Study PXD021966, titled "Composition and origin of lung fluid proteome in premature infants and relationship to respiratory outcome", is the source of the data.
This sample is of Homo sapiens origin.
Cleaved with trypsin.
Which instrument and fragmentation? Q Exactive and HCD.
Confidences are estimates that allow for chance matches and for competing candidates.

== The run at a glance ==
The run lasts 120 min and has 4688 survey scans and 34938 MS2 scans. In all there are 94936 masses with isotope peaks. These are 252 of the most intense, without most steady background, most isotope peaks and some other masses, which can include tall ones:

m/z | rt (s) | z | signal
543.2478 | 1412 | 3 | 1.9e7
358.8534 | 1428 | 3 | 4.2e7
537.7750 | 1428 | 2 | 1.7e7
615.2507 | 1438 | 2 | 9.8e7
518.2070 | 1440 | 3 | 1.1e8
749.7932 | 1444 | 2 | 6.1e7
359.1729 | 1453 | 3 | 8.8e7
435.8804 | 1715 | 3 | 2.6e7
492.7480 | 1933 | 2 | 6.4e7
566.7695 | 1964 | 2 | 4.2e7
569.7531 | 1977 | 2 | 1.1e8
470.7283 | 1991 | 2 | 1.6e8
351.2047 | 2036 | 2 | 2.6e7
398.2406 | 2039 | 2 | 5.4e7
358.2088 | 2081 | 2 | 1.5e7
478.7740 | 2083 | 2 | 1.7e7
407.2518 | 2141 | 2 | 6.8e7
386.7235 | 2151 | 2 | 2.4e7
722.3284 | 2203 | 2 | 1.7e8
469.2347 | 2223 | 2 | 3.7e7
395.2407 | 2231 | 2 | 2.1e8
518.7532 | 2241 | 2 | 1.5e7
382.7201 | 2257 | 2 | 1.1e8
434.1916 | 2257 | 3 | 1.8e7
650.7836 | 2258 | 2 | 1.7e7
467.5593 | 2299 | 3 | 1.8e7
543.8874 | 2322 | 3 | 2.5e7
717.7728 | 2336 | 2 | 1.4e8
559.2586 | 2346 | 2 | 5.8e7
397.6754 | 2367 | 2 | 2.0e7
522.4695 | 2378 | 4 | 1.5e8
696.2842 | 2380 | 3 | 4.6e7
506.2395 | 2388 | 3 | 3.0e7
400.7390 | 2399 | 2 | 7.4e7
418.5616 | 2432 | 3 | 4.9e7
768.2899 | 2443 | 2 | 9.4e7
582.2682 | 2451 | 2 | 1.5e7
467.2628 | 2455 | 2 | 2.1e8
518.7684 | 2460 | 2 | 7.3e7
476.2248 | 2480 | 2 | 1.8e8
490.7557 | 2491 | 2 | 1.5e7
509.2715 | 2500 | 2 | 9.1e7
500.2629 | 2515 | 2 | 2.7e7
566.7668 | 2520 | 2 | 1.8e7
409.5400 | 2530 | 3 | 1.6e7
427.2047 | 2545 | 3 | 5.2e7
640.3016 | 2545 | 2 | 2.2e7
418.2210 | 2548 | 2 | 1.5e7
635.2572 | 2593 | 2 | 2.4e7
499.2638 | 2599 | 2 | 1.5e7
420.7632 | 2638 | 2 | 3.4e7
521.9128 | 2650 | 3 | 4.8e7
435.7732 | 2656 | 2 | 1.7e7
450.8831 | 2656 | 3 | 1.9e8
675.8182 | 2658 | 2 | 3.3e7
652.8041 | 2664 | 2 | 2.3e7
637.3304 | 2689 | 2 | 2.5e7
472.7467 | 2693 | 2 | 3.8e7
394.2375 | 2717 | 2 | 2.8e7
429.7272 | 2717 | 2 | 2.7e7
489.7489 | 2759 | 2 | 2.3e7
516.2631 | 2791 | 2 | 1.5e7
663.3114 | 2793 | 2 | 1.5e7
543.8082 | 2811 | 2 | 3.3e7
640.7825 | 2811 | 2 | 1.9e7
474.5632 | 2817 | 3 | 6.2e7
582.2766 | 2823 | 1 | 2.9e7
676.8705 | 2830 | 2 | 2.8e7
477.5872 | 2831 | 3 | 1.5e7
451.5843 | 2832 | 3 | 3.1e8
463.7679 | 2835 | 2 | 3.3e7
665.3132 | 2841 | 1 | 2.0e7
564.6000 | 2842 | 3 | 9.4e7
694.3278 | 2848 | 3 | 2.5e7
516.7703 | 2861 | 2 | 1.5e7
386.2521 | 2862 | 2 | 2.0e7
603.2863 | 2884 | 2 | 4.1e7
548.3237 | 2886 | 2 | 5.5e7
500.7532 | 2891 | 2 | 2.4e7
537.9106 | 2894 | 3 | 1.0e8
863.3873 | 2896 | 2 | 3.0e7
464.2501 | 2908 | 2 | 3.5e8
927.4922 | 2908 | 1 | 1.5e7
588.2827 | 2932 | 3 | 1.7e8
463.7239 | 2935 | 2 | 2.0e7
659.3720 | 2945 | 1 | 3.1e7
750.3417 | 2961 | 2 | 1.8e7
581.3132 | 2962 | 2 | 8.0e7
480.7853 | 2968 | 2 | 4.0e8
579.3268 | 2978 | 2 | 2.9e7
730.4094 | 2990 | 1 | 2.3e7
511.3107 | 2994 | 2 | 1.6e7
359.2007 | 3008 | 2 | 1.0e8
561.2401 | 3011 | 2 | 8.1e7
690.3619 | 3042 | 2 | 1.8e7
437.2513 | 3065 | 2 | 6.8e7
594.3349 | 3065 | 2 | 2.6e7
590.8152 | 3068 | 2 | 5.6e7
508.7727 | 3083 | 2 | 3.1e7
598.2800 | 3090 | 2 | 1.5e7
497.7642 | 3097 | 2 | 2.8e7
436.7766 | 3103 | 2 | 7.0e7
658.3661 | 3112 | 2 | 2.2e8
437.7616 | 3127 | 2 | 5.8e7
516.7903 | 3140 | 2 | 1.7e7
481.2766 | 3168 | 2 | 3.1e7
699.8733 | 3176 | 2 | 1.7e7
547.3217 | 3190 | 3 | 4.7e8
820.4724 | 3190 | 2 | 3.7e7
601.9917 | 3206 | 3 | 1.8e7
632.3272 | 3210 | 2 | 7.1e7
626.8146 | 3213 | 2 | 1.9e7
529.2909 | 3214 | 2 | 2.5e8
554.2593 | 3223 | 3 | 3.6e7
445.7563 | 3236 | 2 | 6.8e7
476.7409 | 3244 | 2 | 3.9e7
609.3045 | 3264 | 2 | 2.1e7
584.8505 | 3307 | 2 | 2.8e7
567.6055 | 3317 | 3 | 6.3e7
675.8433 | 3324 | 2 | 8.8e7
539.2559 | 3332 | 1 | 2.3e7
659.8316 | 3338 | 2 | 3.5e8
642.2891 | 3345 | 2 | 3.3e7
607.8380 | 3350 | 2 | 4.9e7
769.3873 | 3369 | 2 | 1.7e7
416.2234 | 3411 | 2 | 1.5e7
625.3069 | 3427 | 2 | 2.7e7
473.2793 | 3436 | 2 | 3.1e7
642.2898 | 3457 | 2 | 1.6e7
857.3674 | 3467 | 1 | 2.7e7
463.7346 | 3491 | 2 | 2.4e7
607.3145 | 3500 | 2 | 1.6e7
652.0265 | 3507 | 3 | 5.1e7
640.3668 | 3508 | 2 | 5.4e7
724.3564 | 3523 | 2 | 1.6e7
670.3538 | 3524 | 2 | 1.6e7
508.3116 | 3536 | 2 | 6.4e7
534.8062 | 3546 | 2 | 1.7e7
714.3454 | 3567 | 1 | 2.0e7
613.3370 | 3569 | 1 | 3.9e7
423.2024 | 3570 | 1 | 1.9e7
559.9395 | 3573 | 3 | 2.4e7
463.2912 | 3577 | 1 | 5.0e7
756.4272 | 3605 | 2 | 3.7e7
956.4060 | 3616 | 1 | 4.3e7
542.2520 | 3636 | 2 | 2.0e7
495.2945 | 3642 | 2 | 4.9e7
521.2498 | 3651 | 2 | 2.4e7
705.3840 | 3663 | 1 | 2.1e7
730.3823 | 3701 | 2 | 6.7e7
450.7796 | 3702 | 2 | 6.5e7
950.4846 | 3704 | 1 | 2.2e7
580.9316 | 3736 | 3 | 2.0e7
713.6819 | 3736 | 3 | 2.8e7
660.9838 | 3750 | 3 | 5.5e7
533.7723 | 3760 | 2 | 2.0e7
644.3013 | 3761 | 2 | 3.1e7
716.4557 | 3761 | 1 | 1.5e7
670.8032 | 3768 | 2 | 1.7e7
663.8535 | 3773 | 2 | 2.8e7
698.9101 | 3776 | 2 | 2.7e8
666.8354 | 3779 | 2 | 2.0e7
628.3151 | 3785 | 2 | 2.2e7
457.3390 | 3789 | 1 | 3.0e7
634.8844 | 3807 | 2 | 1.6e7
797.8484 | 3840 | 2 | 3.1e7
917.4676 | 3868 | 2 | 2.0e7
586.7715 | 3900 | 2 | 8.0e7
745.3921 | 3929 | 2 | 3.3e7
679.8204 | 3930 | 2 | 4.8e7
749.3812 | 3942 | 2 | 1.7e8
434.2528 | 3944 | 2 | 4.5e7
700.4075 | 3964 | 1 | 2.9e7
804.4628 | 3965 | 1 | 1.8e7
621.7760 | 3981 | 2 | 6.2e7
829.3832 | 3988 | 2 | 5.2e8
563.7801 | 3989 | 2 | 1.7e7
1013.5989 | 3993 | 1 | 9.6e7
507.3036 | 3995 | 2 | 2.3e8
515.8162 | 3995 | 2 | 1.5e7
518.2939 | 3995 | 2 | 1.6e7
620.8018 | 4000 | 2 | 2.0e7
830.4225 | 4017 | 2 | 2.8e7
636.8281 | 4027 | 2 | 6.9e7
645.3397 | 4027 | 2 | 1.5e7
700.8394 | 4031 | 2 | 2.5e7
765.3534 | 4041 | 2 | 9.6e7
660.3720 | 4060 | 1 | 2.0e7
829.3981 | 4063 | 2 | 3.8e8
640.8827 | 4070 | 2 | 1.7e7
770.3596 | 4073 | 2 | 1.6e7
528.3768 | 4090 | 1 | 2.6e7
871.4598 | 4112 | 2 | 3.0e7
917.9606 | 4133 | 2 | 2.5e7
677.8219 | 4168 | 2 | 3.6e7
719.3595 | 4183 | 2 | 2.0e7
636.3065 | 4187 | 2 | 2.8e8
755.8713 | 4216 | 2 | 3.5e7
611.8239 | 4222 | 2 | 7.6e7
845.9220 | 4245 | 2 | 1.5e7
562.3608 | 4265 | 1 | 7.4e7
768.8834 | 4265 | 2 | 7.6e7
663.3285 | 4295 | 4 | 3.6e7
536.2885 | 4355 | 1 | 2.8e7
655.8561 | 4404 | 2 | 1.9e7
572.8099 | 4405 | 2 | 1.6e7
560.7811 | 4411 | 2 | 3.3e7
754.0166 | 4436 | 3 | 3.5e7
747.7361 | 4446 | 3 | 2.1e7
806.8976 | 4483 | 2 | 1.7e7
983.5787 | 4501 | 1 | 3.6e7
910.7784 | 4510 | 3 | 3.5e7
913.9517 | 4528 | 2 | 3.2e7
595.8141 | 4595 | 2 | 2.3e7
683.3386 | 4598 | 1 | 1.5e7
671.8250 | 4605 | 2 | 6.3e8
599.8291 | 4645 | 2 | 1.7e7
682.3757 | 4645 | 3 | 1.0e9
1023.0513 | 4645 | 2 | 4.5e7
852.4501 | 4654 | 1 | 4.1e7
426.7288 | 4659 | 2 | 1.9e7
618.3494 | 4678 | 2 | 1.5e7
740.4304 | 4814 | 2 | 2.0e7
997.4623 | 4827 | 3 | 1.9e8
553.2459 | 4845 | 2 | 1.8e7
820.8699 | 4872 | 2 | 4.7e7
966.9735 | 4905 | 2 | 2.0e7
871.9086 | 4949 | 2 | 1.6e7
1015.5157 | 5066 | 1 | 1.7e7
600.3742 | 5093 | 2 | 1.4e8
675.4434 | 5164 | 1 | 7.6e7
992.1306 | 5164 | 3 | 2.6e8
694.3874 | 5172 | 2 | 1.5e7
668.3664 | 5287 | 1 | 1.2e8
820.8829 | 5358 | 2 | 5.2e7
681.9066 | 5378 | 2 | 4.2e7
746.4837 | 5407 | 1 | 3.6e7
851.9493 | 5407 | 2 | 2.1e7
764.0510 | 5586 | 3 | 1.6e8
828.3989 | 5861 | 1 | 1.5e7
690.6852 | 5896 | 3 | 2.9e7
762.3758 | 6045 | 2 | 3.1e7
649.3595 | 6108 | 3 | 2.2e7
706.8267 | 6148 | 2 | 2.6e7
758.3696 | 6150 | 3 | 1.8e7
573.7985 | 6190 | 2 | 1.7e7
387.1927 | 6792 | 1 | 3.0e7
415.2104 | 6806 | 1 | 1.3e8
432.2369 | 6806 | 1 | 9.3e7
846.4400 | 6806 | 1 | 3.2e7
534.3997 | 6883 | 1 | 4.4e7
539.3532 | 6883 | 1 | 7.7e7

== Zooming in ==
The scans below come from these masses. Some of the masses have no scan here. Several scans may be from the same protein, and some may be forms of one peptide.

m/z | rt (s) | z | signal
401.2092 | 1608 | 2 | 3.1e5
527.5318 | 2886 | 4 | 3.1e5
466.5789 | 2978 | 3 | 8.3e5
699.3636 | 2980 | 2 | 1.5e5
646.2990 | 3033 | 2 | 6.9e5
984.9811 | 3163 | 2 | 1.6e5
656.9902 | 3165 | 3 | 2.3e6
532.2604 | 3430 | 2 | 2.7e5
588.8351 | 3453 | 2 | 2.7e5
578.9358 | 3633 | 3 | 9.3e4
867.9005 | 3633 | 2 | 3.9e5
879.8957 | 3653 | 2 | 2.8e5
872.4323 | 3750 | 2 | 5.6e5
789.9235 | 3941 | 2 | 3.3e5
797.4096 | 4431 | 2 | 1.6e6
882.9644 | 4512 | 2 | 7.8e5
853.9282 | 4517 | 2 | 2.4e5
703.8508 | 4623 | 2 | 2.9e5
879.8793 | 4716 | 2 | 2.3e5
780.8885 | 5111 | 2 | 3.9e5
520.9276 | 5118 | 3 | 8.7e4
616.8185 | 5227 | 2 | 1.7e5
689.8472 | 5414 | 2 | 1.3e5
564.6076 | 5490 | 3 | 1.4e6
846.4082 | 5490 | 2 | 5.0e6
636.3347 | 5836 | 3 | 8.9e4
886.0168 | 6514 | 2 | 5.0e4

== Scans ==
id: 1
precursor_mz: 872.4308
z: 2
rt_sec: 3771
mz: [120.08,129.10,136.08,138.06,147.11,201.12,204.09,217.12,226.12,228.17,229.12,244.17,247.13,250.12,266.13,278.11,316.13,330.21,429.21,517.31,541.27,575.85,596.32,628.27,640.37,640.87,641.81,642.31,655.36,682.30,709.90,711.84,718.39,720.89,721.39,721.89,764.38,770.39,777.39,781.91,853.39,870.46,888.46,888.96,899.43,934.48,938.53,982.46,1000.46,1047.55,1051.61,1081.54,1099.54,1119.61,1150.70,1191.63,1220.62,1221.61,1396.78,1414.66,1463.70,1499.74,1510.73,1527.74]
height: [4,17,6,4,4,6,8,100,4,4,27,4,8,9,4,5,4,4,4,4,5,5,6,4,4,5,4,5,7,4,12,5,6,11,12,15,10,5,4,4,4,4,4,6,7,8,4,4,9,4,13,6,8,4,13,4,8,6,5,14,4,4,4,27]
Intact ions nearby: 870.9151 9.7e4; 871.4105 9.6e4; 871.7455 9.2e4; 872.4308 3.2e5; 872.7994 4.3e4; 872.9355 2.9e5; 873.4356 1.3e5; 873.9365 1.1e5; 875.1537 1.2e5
Top candidate: HQLYIDETVNSNIPT
ID confidence: very strong, 99%
From: Fibrinogen beta chain (FGB, P02675)
Assignments:
| m/z | ion |
|---|---|
| 136.08 | imm Y |
| 201.12 | internal-TV |
| 217.12 | y2 |
| 229.12 | internal-ID |
| 266.13 | b2 |
| 316.13 | internal-NSN |
| 330.21 | y3 |
| 429.21 | internal-NSNI |
| 541.27 | b9-H2O²⁺ |
| 641.81 | b11-H2O²⁺ |
| 642.31 | b11-NH3²⁺ |
| 655.36 | b5 |
| 764.38 | b13²⁺ |
| 770.39 | b6 |
| 899.43 | b7 |
| 982.46 | b8-H2O |
| 1000.46 | b8 |
| 1081.54 | b9-H2O |
| 1099.54 | b9 |
| 1414.66 | b12 |
| 1499.74 | a13 |
| 1510.73 | b13-NH3 |
| 1527.74 | b13 |

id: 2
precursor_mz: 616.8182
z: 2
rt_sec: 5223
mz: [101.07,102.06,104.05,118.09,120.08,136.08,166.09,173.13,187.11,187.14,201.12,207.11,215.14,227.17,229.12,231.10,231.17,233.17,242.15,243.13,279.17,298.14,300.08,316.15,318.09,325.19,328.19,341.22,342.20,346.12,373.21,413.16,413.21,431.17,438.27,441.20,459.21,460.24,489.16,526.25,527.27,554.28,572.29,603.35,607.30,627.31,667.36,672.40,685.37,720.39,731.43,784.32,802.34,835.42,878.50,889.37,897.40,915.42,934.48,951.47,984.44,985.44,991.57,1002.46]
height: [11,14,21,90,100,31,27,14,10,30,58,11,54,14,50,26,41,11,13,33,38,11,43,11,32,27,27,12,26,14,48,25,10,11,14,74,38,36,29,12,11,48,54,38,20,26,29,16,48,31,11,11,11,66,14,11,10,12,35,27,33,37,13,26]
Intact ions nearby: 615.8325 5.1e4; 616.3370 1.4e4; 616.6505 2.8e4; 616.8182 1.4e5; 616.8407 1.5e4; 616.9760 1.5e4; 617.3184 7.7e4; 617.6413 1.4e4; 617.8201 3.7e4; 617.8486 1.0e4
Top candidate: ETDLLLDDSLV
ID confidence: very strong, 99%
From: Peroxiredoxin-5, mitochondrial (PRDX5, P30044)
Assignments:
| m/z | ion |
|---|---|
| 102.06 | a1 |
| 118.09 | y1 |
| 231.10 | b2 |
| 231.17 | y2 |
| 298.14 | internal-DSL-H2O |
| 300.08 | internal-DDS-H2O |
| 316.15 | internal-DSL |
| 318.09 | internal-DDS |
| 342.20 | internal-DLL |
| 346.12 | b3 |
| 441.20 | b4-H2O |
| 459.21 | b4 |
| 554.28 | b5-H2O |
| 572.29 | b5 |
| 667.36 | b6-H2O |
| 685.37 | b6 |
| 915.42 | b8 |
| 984.44 | b9-H2O |
| 985.44 | b9-H2O 13C |
| 1002.46 | b9 |

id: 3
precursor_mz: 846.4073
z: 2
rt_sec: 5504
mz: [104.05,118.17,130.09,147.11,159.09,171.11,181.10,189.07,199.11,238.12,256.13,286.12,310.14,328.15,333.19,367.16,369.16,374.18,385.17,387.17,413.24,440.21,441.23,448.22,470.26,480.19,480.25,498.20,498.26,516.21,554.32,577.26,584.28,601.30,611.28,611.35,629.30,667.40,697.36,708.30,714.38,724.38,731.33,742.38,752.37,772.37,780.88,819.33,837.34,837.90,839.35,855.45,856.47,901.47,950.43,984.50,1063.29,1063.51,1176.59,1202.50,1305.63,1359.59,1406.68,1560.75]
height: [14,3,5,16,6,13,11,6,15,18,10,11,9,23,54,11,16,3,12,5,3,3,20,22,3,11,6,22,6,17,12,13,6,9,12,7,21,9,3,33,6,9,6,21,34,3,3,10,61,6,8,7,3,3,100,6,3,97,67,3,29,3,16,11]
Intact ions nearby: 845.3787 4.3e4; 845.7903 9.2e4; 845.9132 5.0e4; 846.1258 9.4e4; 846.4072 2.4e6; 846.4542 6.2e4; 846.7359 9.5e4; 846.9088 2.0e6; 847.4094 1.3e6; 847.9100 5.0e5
Top candidate: MGPTELLIEMEDWK
ID confidence: very strong, 99%
From: Fibrinogen beta chain (FGB, P02675)
Assignments:
| m/z | ion |
|---|---|
| 104.05 | imm M |
| 130.09 | y1-NH3 |
| 147.11 | y1 |
| 159.09 | imm W |
| 171.11 | internal-PT-CO |
| 181.10 | internal-PT-H2O |
| 189.07 | b2 |
| 199.11 | internal-PT |
| 238.12 | internal-GPT-H2O |
| 256.13 | internal-GPT |
| 286.12 | b3 |
| 310.14 | internal-PTE-H2O |
| 328.15 | internal-PTE |
| 333.19 | y2 |
| 369.16 | b4-H2O |
| 374.18 | internal-IEM |
| 385.17 | internal-GPTE |
| 387.17 | b4 |
| 441.23 | internal-PTEL |
| 448.22 | y3 |
| 498.20 | b5-H2O |
| 516.21 | b5 |
| 577.26 | y4 |
| 601.30 | a6 |
| 611.28 | b6-H2O |
| 629.30 | b6 |
| 667.40 | internal-PTELLI |
| 708.30 | y5 |
| 714.38 | a7 |
| 724.38 | b7-H2O |
| 742.38 | b7 |
| 752.37 | y12²⁺ |
| 772.37 | y13-NH3²⁺ |
| 780.88 | y13²⁺ |
| 819.33 | y6-H2O |
| 837.34 | y6 |
| 837.90 | parent-NH3²⁺ |
| 855.45 | b8 |
| 950.43 | y7 |
| 984.50 | b9 |
| 1063.51 | y8 |
| 1176.59 | y9 |
| 1305.63 | y10 |
| 1359.59 | b12 |
| 1406.68 | y11 |
| 1560.75 | y13 |

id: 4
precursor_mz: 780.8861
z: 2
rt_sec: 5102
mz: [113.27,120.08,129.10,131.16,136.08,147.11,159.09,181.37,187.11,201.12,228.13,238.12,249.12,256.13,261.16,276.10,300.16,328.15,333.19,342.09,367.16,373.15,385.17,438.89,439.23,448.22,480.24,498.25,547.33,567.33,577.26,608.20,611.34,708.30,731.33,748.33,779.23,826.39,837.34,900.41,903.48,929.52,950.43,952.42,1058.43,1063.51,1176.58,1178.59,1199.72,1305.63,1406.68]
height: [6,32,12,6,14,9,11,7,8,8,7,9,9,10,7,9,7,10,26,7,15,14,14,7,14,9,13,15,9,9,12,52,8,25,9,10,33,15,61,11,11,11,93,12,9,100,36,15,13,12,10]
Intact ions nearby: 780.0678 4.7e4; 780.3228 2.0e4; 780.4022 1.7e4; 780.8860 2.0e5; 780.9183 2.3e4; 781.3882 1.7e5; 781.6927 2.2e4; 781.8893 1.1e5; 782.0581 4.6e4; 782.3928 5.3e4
Compared with scan 3, the neutral mass is about 131.04 Da lighter. The peaks in common include that scan's y4, y5, y6, y7, y8, y9, y10 and y11. Moved by the same mass: that scan's b4 to 256.13 (b3 here), b5 to 385.17 (b4 here), b6 to 498.25 (b5 here), b7 to 611.34 (b6 here).
Top candidate: GPTELLIEMEDWK
ID confidence: very strong, 99%
From: Fibrinogen beta chain (FGB, P02675)
Assignments:
| m/z | ion |
|---|---|
| 129.10 | y1-H2O |
| 147.11 | y1 |
| 159.09 | imm W |
| 228.13 | a3 |
| 238.12 | b3-H2O |
| 256.13 | b3 |
| 328.15 | internal-PTE |
| 333.19 | y2 |
| 367.16 | b4-H2O |
| 385.17 | b4 |
| 448.22 | y3 |
| 480.24 | b5-H2O |
| 498.25 | b5 |
| 577.26 | y4 |
| 611.34 | b6 |
| 708.30 | y5 |
| 837.34 | y6 |
| 950.43 | y7 |
| 1063.51 | y8 |
| 1176.58 | y9 |
| 1305.63 | y10 |
| 1406.68 | y11 |

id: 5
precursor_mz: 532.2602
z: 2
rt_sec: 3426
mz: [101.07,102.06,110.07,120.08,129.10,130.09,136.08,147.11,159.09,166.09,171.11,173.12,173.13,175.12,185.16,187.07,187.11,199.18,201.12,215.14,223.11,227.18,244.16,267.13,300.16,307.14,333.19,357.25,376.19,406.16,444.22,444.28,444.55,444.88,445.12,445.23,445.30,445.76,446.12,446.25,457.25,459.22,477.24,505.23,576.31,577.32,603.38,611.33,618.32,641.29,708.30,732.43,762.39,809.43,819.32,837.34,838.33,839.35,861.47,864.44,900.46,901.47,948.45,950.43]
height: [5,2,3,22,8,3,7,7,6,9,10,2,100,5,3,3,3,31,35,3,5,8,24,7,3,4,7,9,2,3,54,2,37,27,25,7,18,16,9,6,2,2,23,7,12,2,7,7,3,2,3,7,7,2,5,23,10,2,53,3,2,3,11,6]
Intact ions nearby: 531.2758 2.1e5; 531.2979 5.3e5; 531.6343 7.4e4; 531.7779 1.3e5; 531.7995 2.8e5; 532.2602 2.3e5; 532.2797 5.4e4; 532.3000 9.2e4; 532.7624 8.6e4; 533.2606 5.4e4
Compared with scan 4, this peptide measures about 497.25 Da lighter. Recurring here: scan 4's y1, y2, y5, y6 and y7.
Top candidate: LIEMEDWK
ID confidence: moderate, 80%
From: Fibrinogen beta chain (FGB, P02675), if the peptide is right
Assignments:
| m/z | ion |
|---|---|
| 102.06 | imm E |
| 129.10 | y1-H2O |
| 130.09 | y1-NH3 |
| 147.11 | y1 |
| 159.09 | imm W |
| 199.18 | a2 |
| 227.18 | b2 |
| 333.19 | y2 |
| 708.30 | y5 |
| 837.34 | y6 |
| 950.43 | y7 |

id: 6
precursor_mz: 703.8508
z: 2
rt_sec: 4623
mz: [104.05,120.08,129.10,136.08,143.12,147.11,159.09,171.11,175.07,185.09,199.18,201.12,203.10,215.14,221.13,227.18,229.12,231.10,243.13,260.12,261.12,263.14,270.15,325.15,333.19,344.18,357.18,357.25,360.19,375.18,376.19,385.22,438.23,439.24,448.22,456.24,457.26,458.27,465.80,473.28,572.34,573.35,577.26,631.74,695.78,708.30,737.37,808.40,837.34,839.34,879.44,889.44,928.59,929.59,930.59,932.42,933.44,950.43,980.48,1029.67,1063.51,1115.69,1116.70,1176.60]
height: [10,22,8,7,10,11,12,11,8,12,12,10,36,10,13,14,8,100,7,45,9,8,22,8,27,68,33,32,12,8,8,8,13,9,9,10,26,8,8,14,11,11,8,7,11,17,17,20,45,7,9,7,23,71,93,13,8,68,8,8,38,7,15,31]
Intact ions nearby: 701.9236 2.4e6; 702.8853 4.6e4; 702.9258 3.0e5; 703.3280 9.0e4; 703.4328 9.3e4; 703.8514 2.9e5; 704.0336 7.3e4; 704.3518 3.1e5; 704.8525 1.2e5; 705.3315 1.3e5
Compared with scan 4, this peptide measures about 154.07 Da lighter. Shared peaks include scan 4's y2, y3, y4, y5, y6, y7, y8 and y9. Shifted by that mass: scan 4's b4 to 231.10 (b2 here), b5 to 344.18 (b3 here).
Top candidate: TELLIEMEDWK
ID confidence: very strong, 99%
From: Fibrinogen beta chain (FGB, P02675)
Assignments:
| m/z | ion |
|---|---|
| 104.05 | imm M |
| 129.10 | y1-H2O |
| 147.11 | y1 |
| 159.09 | imm W |
| 203.10 | a2 |
| 231.10 | b2 |
| 333.19 | y2 |
| 344.18 | b3 |
| 448.22 | y3 |
| 577.26 | y4 |
| 708.30 | y5 |
| 837.34 | y6 |
| 932.42 | y7-H2O |
| 950.43 | y7 |
| 1063.51 | y8 |
| 1176.60 | y9 |

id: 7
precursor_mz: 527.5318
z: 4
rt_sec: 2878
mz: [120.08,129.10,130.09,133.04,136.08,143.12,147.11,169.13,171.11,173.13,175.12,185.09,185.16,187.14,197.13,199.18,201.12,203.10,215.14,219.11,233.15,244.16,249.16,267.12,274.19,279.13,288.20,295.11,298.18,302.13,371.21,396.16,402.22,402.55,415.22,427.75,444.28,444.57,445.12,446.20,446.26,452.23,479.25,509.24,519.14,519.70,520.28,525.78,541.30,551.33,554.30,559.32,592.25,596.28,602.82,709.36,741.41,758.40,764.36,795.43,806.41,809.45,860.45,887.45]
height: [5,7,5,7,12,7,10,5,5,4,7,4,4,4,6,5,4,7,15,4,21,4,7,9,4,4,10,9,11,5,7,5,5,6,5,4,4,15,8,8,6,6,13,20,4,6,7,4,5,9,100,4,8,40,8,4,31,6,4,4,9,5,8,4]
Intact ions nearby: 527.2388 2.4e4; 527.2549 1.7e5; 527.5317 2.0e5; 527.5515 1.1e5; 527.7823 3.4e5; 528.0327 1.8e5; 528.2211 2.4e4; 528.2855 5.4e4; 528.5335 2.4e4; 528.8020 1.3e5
Top candidate: REEAPSLRPAPPPISGGGYR
ID confidence: strong, 90%
From: Fibrinogen beta chain (FGB, P02675)
Assignments:
| m/z | ion |
|---|---|
| 136.08 | imm Y |
| 175.12 | y1 |
| 298.18 | internal-PSL |
| 402.22 | b11³⁺ |
| 402.55 | b11³⁺ 13C |
| 452.23 | y4 |
| 509.24 | y5 |
| 541.30 | y16³⁺ |
| 551.33 | internal-PSLRP |
| 554.30 | b10²⁺ |
| 596.28 | y6 |
| 602.82 | b11²⁺ |
| 709.36 | y7 |
| 806.41 | y8 |

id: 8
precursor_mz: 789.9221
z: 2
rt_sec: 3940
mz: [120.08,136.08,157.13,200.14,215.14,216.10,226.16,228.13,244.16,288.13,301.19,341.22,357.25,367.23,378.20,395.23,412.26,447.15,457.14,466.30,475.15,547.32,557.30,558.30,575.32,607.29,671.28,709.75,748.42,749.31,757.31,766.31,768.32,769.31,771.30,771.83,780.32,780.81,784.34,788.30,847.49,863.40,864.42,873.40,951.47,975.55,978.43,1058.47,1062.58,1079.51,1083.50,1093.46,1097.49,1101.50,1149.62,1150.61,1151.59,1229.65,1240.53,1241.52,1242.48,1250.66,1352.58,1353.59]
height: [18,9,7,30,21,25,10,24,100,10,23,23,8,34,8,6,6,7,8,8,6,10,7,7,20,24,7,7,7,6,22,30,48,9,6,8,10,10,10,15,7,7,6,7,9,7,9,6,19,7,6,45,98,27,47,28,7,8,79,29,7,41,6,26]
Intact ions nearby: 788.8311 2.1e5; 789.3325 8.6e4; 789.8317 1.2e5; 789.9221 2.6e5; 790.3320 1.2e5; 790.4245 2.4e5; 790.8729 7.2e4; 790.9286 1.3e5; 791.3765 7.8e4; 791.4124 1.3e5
Top candidate: SAGLTSSQVDLYIPK
ID confidence: very strong, 99%
From: Corticosteroid-binding globulin (SERPINA6, P08185)
Assignments:
| m/z | ion |
|---|---|
| 136.08 | imm Y |
| 216.10 | b3 |
| 226.16 | y2-H2O |
| 244.16 | y2 |
| 357.25 | y3 |
| 575.32 | y10²⁺ |
| 748.42 | y6 |
| 847.49 | y7 |
| 975.55 | y8 |
| 1062.58 | y9 |
| 1149.62 | y10 |
| 1250.66 | y11 |

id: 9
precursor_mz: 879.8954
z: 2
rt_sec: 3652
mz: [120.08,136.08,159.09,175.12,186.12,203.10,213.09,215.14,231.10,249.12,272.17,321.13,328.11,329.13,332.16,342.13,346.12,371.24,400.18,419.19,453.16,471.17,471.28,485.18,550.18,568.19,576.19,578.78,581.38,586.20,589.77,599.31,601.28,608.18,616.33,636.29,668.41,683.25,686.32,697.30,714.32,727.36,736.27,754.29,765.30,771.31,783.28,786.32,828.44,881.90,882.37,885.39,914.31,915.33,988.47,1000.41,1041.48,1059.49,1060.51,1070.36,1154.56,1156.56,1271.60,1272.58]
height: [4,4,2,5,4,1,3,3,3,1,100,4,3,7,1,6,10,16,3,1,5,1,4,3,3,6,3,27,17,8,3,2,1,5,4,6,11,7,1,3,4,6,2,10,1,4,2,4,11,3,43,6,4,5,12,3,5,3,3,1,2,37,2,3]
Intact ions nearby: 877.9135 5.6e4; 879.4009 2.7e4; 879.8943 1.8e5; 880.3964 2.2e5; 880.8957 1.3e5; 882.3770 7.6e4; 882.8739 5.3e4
Top candidate: QETEDPAC[Carbamidomethyl]C[Carbamidomethyl]SPIVPR
ID confidence: very strong, 99%
From: Peptidoglycan recognition protein 1 (PGLYRP1, O75594)
Assignments:
| m/z | ion |
|---|---|
| 175.12 | y1 |
| 203.10 | internal-ET-CO |
| 213.09 | internal-DP |
| 231.10 | internal-ET |
| 272.17 | y2 |
| 328.11 | internal-TED-H2O |
| 329.13 | internal-PAC[Carbamidomethyl] |
| 342.13 | b3-NH3 |
| 346.12 | internal-TED |
| 371.24 | y3 |
| 471.17 | b4-NH3 |
| 576.19 | internal-PAC[Carbamidomethyl]C[Carbamidomethyl]S |
| 578.78 | y10²⁺ |
| 581.38 | y5 |
| 586.20 | b5-NH3 |
| 636.29 | y11²⁺ |
| 668.41 | y6 |
| 683.25 | b6-NH3 |
| 754.29 | b7-NH3 |
| 771.31 | b7 |
| 828.44 | y7 |
| 914.31 | b8-NH3 |
| 988.47 | y8 |
| 1156.56 | y10 |
| 1271.60 | y11 |

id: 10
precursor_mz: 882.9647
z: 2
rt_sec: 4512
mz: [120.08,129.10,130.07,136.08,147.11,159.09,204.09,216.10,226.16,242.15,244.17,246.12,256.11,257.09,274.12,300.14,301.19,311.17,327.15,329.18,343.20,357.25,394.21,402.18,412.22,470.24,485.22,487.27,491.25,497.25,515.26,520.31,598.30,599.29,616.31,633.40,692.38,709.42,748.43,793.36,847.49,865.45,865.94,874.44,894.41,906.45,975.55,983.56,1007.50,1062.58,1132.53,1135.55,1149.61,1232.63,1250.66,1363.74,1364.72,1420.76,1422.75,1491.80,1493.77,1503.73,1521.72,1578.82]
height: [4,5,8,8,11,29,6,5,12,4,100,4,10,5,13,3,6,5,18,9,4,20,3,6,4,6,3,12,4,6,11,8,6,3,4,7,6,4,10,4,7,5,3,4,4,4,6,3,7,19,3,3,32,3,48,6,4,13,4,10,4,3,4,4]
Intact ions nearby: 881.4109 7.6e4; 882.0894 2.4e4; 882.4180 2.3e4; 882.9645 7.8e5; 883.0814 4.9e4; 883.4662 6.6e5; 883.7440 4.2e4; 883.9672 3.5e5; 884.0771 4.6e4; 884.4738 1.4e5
Compared with scan 8, this peptide measures about 186.09 Da heavier. Shared peaks include that scan's y2, y3, y6, y7, y8, y9, y10 and y11. Shifted by that mass: that scan's b3 to 402.18 (b4 here).
Top candidate: WSAGLTSSQVDLYIPK
ID confidence: very strong, 99%
From: Corticosteroid-binding globulin (SERPINA6, P08185)
Assignments:
| m/z | ion |
|---|---|
| 129.10 | y1-H2O |
| 136.08 | imm Y |
| 147.11 | y1 |
| 159.09 | imm W |
| 216.10 | internal-SQ |
| 226.16 | y2-H2O |
| 242.15 | internal-AGL |
| 244.17 | y2 |
| 246.12 | a2 |
| 256.11 | b2-H2O |
| 274.12 | b2 |
| 327.15 | b3-H2O |
| 329.18 | internal-SAGL |
| 343.20 | internal-AGLT |
| 357.25 | y3 |
| 402.18 | b4 |
| 487.27 | a5 |
| 491.25 | internal-VDLY |
| 497.25 | b5-H2O |
| 515.26 | b5 |
| 520.31 | y4 |
| 598.30 | b6-H2O |
| 616.31 | b6 |
| 633.40 | y5 |
| 748.43 | y6 |
| 847.49 | y7 |
| 874.44 | parent-NH3²⁺ |
| 975.55 | y8 |
| 1062.58 | y9 |
| 1132.53 | b11 |
| 1149.61 | y10 |
| 1232.63 | y11-H2O |
| 1250.66 | y11 |
| 1363.74 | y12 |
| 1420.76 | y13 |
| 1491.80 | y14 |
| 1503.73 | b14-H2O |
| 1578.82 | y15 |

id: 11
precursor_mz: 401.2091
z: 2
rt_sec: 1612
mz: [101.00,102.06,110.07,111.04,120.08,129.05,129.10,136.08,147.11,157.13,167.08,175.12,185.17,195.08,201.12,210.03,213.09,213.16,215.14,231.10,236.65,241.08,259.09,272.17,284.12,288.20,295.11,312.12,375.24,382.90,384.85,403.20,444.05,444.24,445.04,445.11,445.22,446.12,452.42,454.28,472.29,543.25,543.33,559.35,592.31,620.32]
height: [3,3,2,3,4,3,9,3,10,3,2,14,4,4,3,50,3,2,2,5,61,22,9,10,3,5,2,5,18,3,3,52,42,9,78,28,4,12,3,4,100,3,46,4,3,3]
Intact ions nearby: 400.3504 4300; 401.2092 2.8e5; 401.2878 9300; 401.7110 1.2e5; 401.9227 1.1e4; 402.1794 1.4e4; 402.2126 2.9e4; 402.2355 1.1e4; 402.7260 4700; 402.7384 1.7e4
Top candidate: EEAPSLR
ID confidence: very strong, 99%
From: Fibrinogen beta chain (FGB, P02675)
Assignments:
| m/z | ion |
|---|---|
| 102.06 | a1 |
| 175.12 | y1 |
| 201.12 | internal-SL |
| 231.10 | a2 |
| 236.65 | y4²⁺ |
| 241.08 | b2-H2O |
| 259.09 | b2 |
| 272.17 | y5²⁺ |
| 288.20 | y2 |
| 312.12 | b3-H2O |
| 375.24 | y3 |
| 454.28 | y4-H2O |
| 472.29 | y4 |
| 543.33 | y5 |

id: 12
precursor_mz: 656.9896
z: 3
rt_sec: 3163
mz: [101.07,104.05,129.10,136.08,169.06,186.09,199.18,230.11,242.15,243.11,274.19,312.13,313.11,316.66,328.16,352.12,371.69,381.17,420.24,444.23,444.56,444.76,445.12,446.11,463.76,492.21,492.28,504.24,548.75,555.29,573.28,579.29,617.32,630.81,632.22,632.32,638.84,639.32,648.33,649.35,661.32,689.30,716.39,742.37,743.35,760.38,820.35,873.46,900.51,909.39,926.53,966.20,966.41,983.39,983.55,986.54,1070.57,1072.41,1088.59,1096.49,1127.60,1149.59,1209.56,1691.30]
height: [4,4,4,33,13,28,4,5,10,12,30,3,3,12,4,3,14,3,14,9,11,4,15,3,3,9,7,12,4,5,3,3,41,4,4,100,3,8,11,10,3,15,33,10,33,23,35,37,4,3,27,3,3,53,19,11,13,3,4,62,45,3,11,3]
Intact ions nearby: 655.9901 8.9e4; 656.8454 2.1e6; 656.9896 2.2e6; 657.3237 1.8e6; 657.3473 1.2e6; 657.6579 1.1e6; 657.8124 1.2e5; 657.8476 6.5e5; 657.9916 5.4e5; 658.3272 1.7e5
Top candidate: KGGETSEMYLIQPDSSVK
ID confidence: strong, 90%
From: Fibrinogen beta chain (FGB, P02675)
Assignments:
| m/z | ion |
|---|---|
| 101.07 | imm Q |
| 104.05 | imm M |
| 129.10 | y1-H2O |
| 136.08 | imm Y |
| 242.15 | internal-IQ |
| 316.66 | y6²⁺ |
| 371.69 | y7-H2O²⁺ |
| 420.24 | y4 |
| 492.21 | b9²⁺ |
| 548.75 | b10²⁺ |
| 632.32 | y6 |
| 661.32 | a7 |
| 689.30 | b7 |
| 742.37 | y7-H2O |
| 743.35 | y7-NH3 |
| 760.38 | y7 |
| 820.35 | b8 |
| 873.46 | y8 |
| 986.54 | y9 |
| 1096.49 | b10 |
| 1209.56 | b11 |

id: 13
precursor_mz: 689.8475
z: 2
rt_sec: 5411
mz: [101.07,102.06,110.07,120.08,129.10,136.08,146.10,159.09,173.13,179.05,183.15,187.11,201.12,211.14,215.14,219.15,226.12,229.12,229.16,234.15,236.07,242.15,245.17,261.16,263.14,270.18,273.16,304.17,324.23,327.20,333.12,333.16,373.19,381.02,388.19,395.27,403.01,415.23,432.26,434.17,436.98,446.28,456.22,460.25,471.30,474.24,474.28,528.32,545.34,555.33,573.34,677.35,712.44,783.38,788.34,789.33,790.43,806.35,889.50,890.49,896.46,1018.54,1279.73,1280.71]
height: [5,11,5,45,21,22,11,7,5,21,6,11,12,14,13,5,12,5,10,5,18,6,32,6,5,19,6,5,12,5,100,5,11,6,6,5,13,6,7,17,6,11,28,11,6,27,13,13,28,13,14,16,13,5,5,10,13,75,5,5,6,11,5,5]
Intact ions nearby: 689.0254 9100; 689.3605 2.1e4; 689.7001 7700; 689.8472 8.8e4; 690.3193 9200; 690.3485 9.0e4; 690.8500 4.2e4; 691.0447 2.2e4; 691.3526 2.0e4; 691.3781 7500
Top candidate: GVLFGVPGAFTPGC[Carbamidomethyl]
ID confidence: very strong, 99%
From: Peroxiredoxin-5, mitochondrial (PRDX5, P30044)
Assignments:
| m/z | ion |
|---|---|
| 120.08 | imm F |
| 129.10 | a2 |
| 179.05 | y1 |
| 226.12 | internal-PGA |
| 236.07 | y2 |
| 261.16 | internal-LF |
| 270.18 | b3 |
| 304.17 | internal-FGV |
| 333.12 | y3 |
| 373.19 | internal-PGAF |
| 434.17 | y4 |
| 474.24 | internal-PGAFT |
| 545.34 | a6 |
| 555.33 | b6-H2O |
| 573.34 | b6 |
| 788.34 | y8-H2O |
| 806.35 | y8 |

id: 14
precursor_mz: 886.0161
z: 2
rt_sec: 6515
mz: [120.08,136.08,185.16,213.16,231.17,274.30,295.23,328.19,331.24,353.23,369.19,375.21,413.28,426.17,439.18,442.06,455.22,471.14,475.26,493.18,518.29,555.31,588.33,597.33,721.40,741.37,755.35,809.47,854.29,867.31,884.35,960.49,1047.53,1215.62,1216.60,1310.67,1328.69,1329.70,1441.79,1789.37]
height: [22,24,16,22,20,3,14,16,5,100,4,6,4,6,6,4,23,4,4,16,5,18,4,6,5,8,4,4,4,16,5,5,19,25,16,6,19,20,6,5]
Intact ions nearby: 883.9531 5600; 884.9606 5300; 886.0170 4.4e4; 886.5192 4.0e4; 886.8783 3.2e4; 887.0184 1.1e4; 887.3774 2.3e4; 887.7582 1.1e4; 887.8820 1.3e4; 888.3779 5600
Top candidate: IVDLFSGLDSPAILVLV
ID confidence: very strong, 99%
From: Corticosteroid-binding globulin (SERPINA6, P08185)
Assignments:
| m/z | ion |
|---|---|
| 120.08 | imm F |
| 185.16 | a2 |
| 213.16 | b2 |
| 231.17 | y2 |
| 328.19 | b3 |
| 588.33 | b5 |
| 960.49 | b9 |
| 1047.53 | b10 |
| 1215.62 | b12 |
| 1310.67 | b13-H2O |
| 1328.69 | b13 |
| 1329.70 | b13 13C |
| 1441.79 | b14 |

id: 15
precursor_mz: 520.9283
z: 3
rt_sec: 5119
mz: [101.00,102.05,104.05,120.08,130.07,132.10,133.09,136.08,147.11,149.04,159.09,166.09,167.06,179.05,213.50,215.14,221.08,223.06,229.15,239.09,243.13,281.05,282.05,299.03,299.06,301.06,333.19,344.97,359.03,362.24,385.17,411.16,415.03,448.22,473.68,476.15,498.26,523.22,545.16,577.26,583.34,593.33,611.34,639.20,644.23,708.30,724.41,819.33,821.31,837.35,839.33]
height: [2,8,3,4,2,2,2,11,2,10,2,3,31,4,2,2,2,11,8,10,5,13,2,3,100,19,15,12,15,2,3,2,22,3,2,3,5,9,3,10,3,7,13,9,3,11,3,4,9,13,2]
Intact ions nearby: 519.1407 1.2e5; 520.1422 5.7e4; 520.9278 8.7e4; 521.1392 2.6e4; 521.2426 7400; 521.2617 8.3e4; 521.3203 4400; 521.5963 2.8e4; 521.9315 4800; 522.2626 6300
Same neutral mass as scan 4, at another charge and at about the same time. The peaks in common include that scan's b5, b6, y1, y2, y3, y4, y5 and y6.
Top candidate: GPTELLIEMEDWK
ID confidence: very strong, 99%
From: Fibrinogen beta chain (FGB, P02675)
Assignments:
| m/z | ion |
|---|---|
| 102.05 | imm E |
| 104.05 | imm M |
| 147.11 | y1 |
| 159.09 | imm W |
| 333.19 | y2 |
| 385.17 | b4 |
| 448.22 | y3 |
| 498.26 | b5 |
| 577.26 | y4 |
| 583.34 | a6 |
| 593.33 | b6-H2O |
| 611.34 | b6 |
| 708.30 | y5 |
| 819.33 | y6-H2O |
| 837.35 | y6 |

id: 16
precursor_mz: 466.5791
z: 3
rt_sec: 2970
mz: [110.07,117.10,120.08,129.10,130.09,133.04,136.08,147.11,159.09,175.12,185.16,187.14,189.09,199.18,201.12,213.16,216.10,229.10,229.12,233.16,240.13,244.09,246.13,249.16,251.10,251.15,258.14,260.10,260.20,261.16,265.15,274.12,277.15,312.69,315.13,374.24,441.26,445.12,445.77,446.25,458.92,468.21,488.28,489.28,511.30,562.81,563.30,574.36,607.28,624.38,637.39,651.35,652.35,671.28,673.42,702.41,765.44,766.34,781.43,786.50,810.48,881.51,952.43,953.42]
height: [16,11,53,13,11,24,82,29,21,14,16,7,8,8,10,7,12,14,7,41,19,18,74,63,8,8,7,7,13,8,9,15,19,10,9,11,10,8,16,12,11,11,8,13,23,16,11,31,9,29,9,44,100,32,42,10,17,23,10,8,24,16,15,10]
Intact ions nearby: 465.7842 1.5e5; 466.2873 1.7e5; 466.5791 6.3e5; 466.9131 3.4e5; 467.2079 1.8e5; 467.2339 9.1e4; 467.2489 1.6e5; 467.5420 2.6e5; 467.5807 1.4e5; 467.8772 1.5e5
Top candidate: C[Carbamidomethyl]LNEASVLHNLK
ID confidence: very strong, 99%
From: Myosin-9 (MYH9, P35579) (or a close relative)
Assignments:
| m/z | ion |
|---|---|
| 110.07 | imm H |
| 129.10 | y1-H2O |
| 130.09 | y1-NH3 |
| 133.04 | a1 |
| 147.11 | y1 |
| 240.13 | internal-ASV-H2O |
| 246.13 | a2 |
| 258.14 | internal-ASV |
| 260.20 | y2 |
| 274.12 | b2 |
| 312.69 | y5²⁺ |
| 315.13 | internal-NEA |
| 374.24 | y3 |
| 441.26 | y8²⁺ |
| 511.30 | y4 |
| 562.81 | y10²⁺ |
| 624.38 | y5 |
| 810.48 | y7 |
| 881.51 | y8 |

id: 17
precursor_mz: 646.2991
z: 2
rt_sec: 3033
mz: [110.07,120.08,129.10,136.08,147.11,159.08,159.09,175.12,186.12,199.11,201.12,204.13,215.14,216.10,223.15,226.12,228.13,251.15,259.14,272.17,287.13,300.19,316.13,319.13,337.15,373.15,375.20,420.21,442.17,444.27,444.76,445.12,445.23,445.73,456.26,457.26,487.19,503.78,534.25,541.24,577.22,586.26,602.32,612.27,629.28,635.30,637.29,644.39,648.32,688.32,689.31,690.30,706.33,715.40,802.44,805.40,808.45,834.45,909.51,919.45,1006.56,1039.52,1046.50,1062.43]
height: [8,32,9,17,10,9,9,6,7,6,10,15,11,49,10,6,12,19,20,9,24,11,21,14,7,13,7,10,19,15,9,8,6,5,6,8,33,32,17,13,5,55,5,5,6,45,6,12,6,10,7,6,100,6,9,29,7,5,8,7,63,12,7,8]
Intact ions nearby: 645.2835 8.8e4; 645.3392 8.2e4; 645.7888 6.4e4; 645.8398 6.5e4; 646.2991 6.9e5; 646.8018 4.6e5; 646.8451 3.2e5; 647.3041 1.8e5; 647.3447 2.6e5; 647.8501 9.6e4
Top candidate: [Gln->pyro-Glu]-QGFGNVATNTDGK
ID confidence: very strong, 99%
From: Fibrinogen beta chain (FGB, P02675)
Assignments:
| m/z | ion |
|---|---|
| 120.08 | imm F |
| 129.10 | y1-H2O |
| 147.11 | y1 |
| 186.12 | y2-H2O |
| 204.13 | y2 |
| 216.10 | internal-TN |
| 287.13 | internal-ATN |
| 316.13 | b3 |
| 373.15 | b4 |
| 420.21 | y4 |
| 487.19 | b5 |
| 534.25 | y5 |
| 586.26 | b6 |
| 635.30 | y6 |
| 637.29 | parent-H2O²⁺ |
| 688.32 | y7-H2O |
| 689.31 | y7-NH3 |
| 706.33 | y7 |
| 805.40 | y8 |
| 919.45 | y9 |

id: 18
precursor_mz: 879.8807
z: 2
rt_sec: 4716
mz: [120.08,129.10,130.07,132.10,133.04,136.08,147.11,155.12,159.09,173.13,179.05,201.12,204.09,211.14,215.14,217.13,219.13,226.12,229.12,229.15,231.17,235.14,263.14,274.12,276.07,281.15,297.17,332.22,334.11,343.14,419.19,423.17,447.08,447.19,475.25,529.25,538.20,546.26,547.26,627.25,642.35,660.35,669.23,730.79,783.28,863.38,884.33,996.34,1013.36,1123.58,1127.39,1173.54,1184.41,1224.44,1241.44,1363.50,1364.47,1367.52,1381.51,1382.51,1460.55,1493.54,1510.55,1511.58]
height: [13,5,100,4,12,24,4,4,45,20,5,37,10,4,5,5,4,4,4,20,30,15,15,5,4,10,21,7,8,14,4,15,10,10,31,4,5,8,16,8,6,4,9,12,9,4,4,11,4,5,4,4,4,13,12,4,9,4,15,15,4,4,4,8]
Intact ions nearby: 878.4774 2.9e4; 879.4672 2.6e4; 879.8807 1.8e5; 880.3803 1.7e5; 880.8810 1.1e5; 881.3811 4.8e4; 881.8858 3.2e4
Top candidate: VYC[Carbamidomethyl]DMNTENGGWTVI
ID confidence: very strong, 99%
From: Fibrinogen beta chain (FGB, P02675)
Assignments:
| m/z | ion |
|---|---|
| 132.10 | y1 |
| 133.04 | imm C(cam) |
| 136.08 | imm Y |
| 159.09 | imm W |
| 231.17 | y2 |
| 235.14 | a2 |
| 263.14 | b2 |
| 332.22 | y3 |
| 423.17 | b3 |
| 538.20 | b4 |
| 669.23 | b5 |
| 783.28 | b6 |
| 884.33 | b7 |
| 996.34 | b8-NH3 |
| 1013.36 | b8 |
| 1127.39 | b9 |
| 1184.41 | b10 |
| 1224.44 | b11-NH3 |
| 1241.44 | b11 |
| 1510.55 | b13-H2O |
| 1511.58 | b13-NH3 |

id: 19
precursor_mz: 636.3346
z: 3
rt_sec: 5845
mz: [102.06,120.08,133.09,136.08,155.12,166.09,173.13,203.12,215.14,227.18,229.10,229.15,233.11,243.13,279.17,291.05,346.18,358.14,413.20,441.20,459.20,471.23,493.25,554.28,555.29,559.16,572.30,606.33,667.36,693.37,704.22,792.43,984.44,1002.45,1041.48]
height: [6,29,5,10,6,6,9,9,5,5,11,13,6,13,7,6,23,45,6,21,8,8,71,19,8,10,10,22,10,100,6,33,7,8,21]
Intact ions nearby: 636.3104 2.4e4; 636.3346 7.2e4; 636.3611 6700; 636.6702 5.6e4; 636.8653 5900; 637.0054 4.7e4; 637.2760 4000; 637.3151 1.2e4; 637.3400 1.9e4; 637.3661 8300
Against scan 2, this peptide measures about 674.36 Da heavier. The peaks in common include scan 2's b4, b5 and b9. Moved by the same mass: scan 2's y1 to 792.43 (y7 here).
Top candidate: ETDLLLDDSLVSIFGNR
ID confidence: very strong, 99%
From: Peroxiredoxin-5, mitochondrial (PRDX5, P30044)
Assignments:
| m/z | ion |
|---|---|
| 102.06 | a1 |
| 120.08 | imm F |
| 227.18 | internal-LL |
| 346.18 | y3 |
| 441.20 | b4-H2O |
| 459.20 | b4 |
| 493.25 | y4 |
| 554.28 | b5-H2O |
| 572.30 | b5 |
| 606.33 | y5 |
| 667.36 | b6-H2O |
| 693.37 | y6 |
| 792.43 | y7 |
| 984.44 | b9-H2O |
| 1002.45 | b9 |

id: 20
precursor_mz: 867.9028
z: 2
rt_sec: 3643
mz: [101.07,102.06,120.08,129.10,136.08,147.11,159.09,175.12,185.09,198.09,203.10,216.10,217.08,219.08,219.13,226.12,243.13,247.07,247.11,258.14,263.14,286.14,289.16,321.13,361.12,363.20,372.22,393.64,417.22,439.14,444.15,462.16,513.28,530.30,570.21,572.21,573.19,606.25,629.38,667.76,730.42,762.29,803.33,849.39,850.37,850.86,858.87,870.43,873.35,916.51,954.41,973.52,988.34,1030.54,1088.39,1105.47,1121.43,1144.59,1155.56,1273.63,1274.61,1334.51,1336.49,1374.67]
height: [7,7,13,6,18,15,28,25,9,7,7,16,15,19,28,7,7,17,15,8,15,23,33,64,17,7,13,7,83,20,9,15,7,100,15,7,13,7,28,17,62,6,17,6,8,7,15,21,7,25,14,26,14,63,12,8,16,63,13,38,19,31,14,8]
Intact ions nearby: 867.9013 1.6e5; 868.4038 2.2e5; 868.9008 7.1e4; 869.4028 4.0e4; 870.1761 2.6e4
Top candidate: DMNTENGGWTVIQNR
ID confidence: very strong, 99%
From: Fibrinogen beta chain (FGB, P02675)
Assignments:
| m/z | ion |
|---|---|
| 101.07 | imm Q |
| 102.06 | imm E |
| 159.09 | imm W |
| 175.12 | y1 |
| 198.09 | internal-NT-H2O |
| 216.10 | internal-NT |
| 219.08 | a2 |
| 247.07 | b2 |
| 289.16 | y2 |
| 361.12 | b3 |
| 417.22 | y3 |
| 444.15 | b4-H2O |
| 462.16 | b4 |
| 513.28 | y4-NH3 |
| 530.30 | y4 |
| 573.19 | b5-H2O |
| 629.38 | y5 |
| 730.42 | y6 |
| 916.51 | y7 |
| 973.52 | y8 |
| 988.34 | b9-NH3 |
| 1030.54 | y9 |
| 1088.39 | b10-H2O |
| 1144.59 | y10 |
| 1273.63 | y11 |
| 1374.67 | y12 |

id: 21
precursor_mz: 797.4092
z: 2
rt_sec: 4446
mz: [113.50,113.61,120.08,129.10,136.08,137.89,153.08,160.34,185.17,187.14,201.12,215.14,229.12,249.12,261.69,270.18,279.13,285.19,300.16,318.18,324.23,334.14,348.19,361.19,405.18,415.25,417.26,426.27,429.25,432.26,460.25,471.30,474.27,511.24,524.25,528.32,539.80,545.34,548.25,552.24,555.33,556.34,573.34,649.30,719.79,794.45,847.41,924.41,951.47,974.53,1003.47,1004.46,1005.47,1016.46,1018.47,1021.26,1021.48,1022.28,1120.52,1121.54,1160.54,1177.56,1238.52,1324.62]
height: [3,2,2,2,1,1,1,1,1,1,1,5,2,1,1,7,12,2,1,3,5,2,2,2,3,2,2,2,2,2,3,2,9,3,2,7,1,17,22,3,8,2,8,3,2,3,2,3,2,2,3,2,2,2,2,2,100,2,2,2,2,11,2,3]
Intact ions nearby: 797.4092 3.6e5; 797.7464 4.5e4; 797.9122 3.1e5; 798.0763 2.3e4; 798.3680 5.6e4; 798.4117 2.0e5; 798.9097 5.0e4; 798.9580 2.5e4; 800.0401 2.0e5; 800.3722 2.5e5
Against scan 13, the neutral mass is about 215.12 Da heavier. The peaks in common include that scan's b3 and b6. Moved by the same mass: that scan's y3 to 548.25 (y5 here), y4 to 649.30 (y6 here), y8 to 1021.48 (y10 here).
Top candidate: GVLFGVPGAFTPGC[Carbamidomethyl]SK
ID confidence: strong, 90%
From: Peroxiredoxin-5, mitochondrial (PRDX5, P30044)
Assignments:
| m/z | ion |
|---|---|
| 120.08 | imm F |
| 129.10 | a2 |
| 249.12 | internal-FT |
| 270.18 | b3 |
| 318.18 | internal-LFG |
| 474.27 | b5 |
| 511.24 | y10²⁺ |
| 545.34 | a6 |
| 548.25 | y5 |
| 555.33 | b6-H2O |
| 573.34 | b6 |
| 649.30 | y6 |
| 924.41 | y9 |
| 1003.47 | y10-H2O |
| 1004.46 | y10-NH3 |
| 1005.47 | y10-NH3 13C |
| 1021.48 | y10 |
| 1160.54 | y12-NH3 |
| 1177.56 | y12 |
| 1324.62 | y13 |

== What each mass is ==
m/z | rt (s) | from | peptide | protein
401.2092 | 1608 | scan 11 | EEAPSLR | FGB
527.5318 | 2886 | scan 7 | REEAPSLRPAPPPISGGGYR | FGB
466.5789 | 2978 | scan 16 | C[Carbamidomethyl]LNEASVLHNLK | MYH9 (or a close relative)
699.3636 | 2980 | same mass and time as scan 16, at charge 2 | C[Carbamidomethyl]LNEASVLHNLK | MYH9 (or a close relative)
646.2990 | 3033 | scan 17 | [Gln->pyro-Glu]-QGFGNVATNTDGK | FGB
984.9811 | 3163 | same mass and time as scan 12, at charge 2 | KGGETSEMYLIQPDSSVK | FGB
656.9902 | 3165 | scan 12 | KGGETSEMYLIQPDSSVK | FGB
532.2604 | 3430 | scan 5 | LIEMEDWK (uncertain) | FGB, if the peptide is right
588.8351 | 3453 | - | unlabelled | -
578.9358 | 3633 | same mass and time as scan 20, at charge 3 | DMNTENGGWTVIQNR | FGB
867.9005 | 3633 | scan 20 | DMNTENGGWTVIQNR | FGB
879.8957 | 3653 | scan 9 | QETEDPAC[Carbamidomethyl]C[Carbamidomethyl]SPIVPR | PGLYRP1
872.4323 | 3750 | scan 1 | HQLYIDETVNSNIPT | FGB
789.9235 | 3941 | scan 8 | SAGLTSSQVDLYIPK | SERPINA6
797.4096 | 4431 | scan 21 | GVLFGVPGAFTPGC[Carbamidomethyl]SK | PRDX5
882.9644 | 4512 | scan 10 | WSAGLTSSQVDLYIPK | SERPINA6
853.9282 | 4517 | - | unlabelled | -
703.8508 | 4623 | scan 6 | TELLIEMEDWK | FGB
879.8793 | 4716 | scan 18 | VYC[Carbamidomethyl]DMNTENGGWTVI | FGB
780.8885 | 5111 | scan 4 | GPTELLIEMEDWK | FGB
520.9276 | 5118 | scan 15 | GPTELLIEMEDWK | FGB
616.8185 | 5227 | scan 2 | ETDLLLDDSLV | PRDX5
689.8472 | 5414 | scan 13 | GVLFGVPGAFTPGC[Carbamidomethyl] | PRDX5
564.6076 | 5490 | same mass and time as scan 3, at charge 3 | MGPTELLIEMEDWK | FGB
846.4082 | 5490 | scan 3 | MGPTELLIEMEDWK | FGB
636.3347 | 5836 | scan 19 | ETDLLLDDSLVSIFGNR | PRDX5
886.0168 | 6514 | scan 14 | IVDLFSGLDSPAILVLV | SERPINA6

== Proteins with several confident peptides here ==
- Scans 1, 3, 4, 6, 7, 11, 12, 15, 17, 18 and 20: 10 peptides of Fibrinogen beta chain (FGB, P02675). These scans cover residues 53-72, 179-193, 247-264, 268-285, 301-313 and 335-348 of its 491 residues. Scan 5 may belong here too.
- Scans 2, 13, 19 and 21: 4 peptides of Peroxiredoxin-5, mitochondrial (PRDX5, P30044). These scans cover residues 87-102 and 160-176 of its 214 residues.
- Scans 8, 10 and 14: 3 peptides of Corticosteroid-binding globulin (SERPINA6, P08185). These scans cover residues 182-198 and 288-303 of its 405 residues.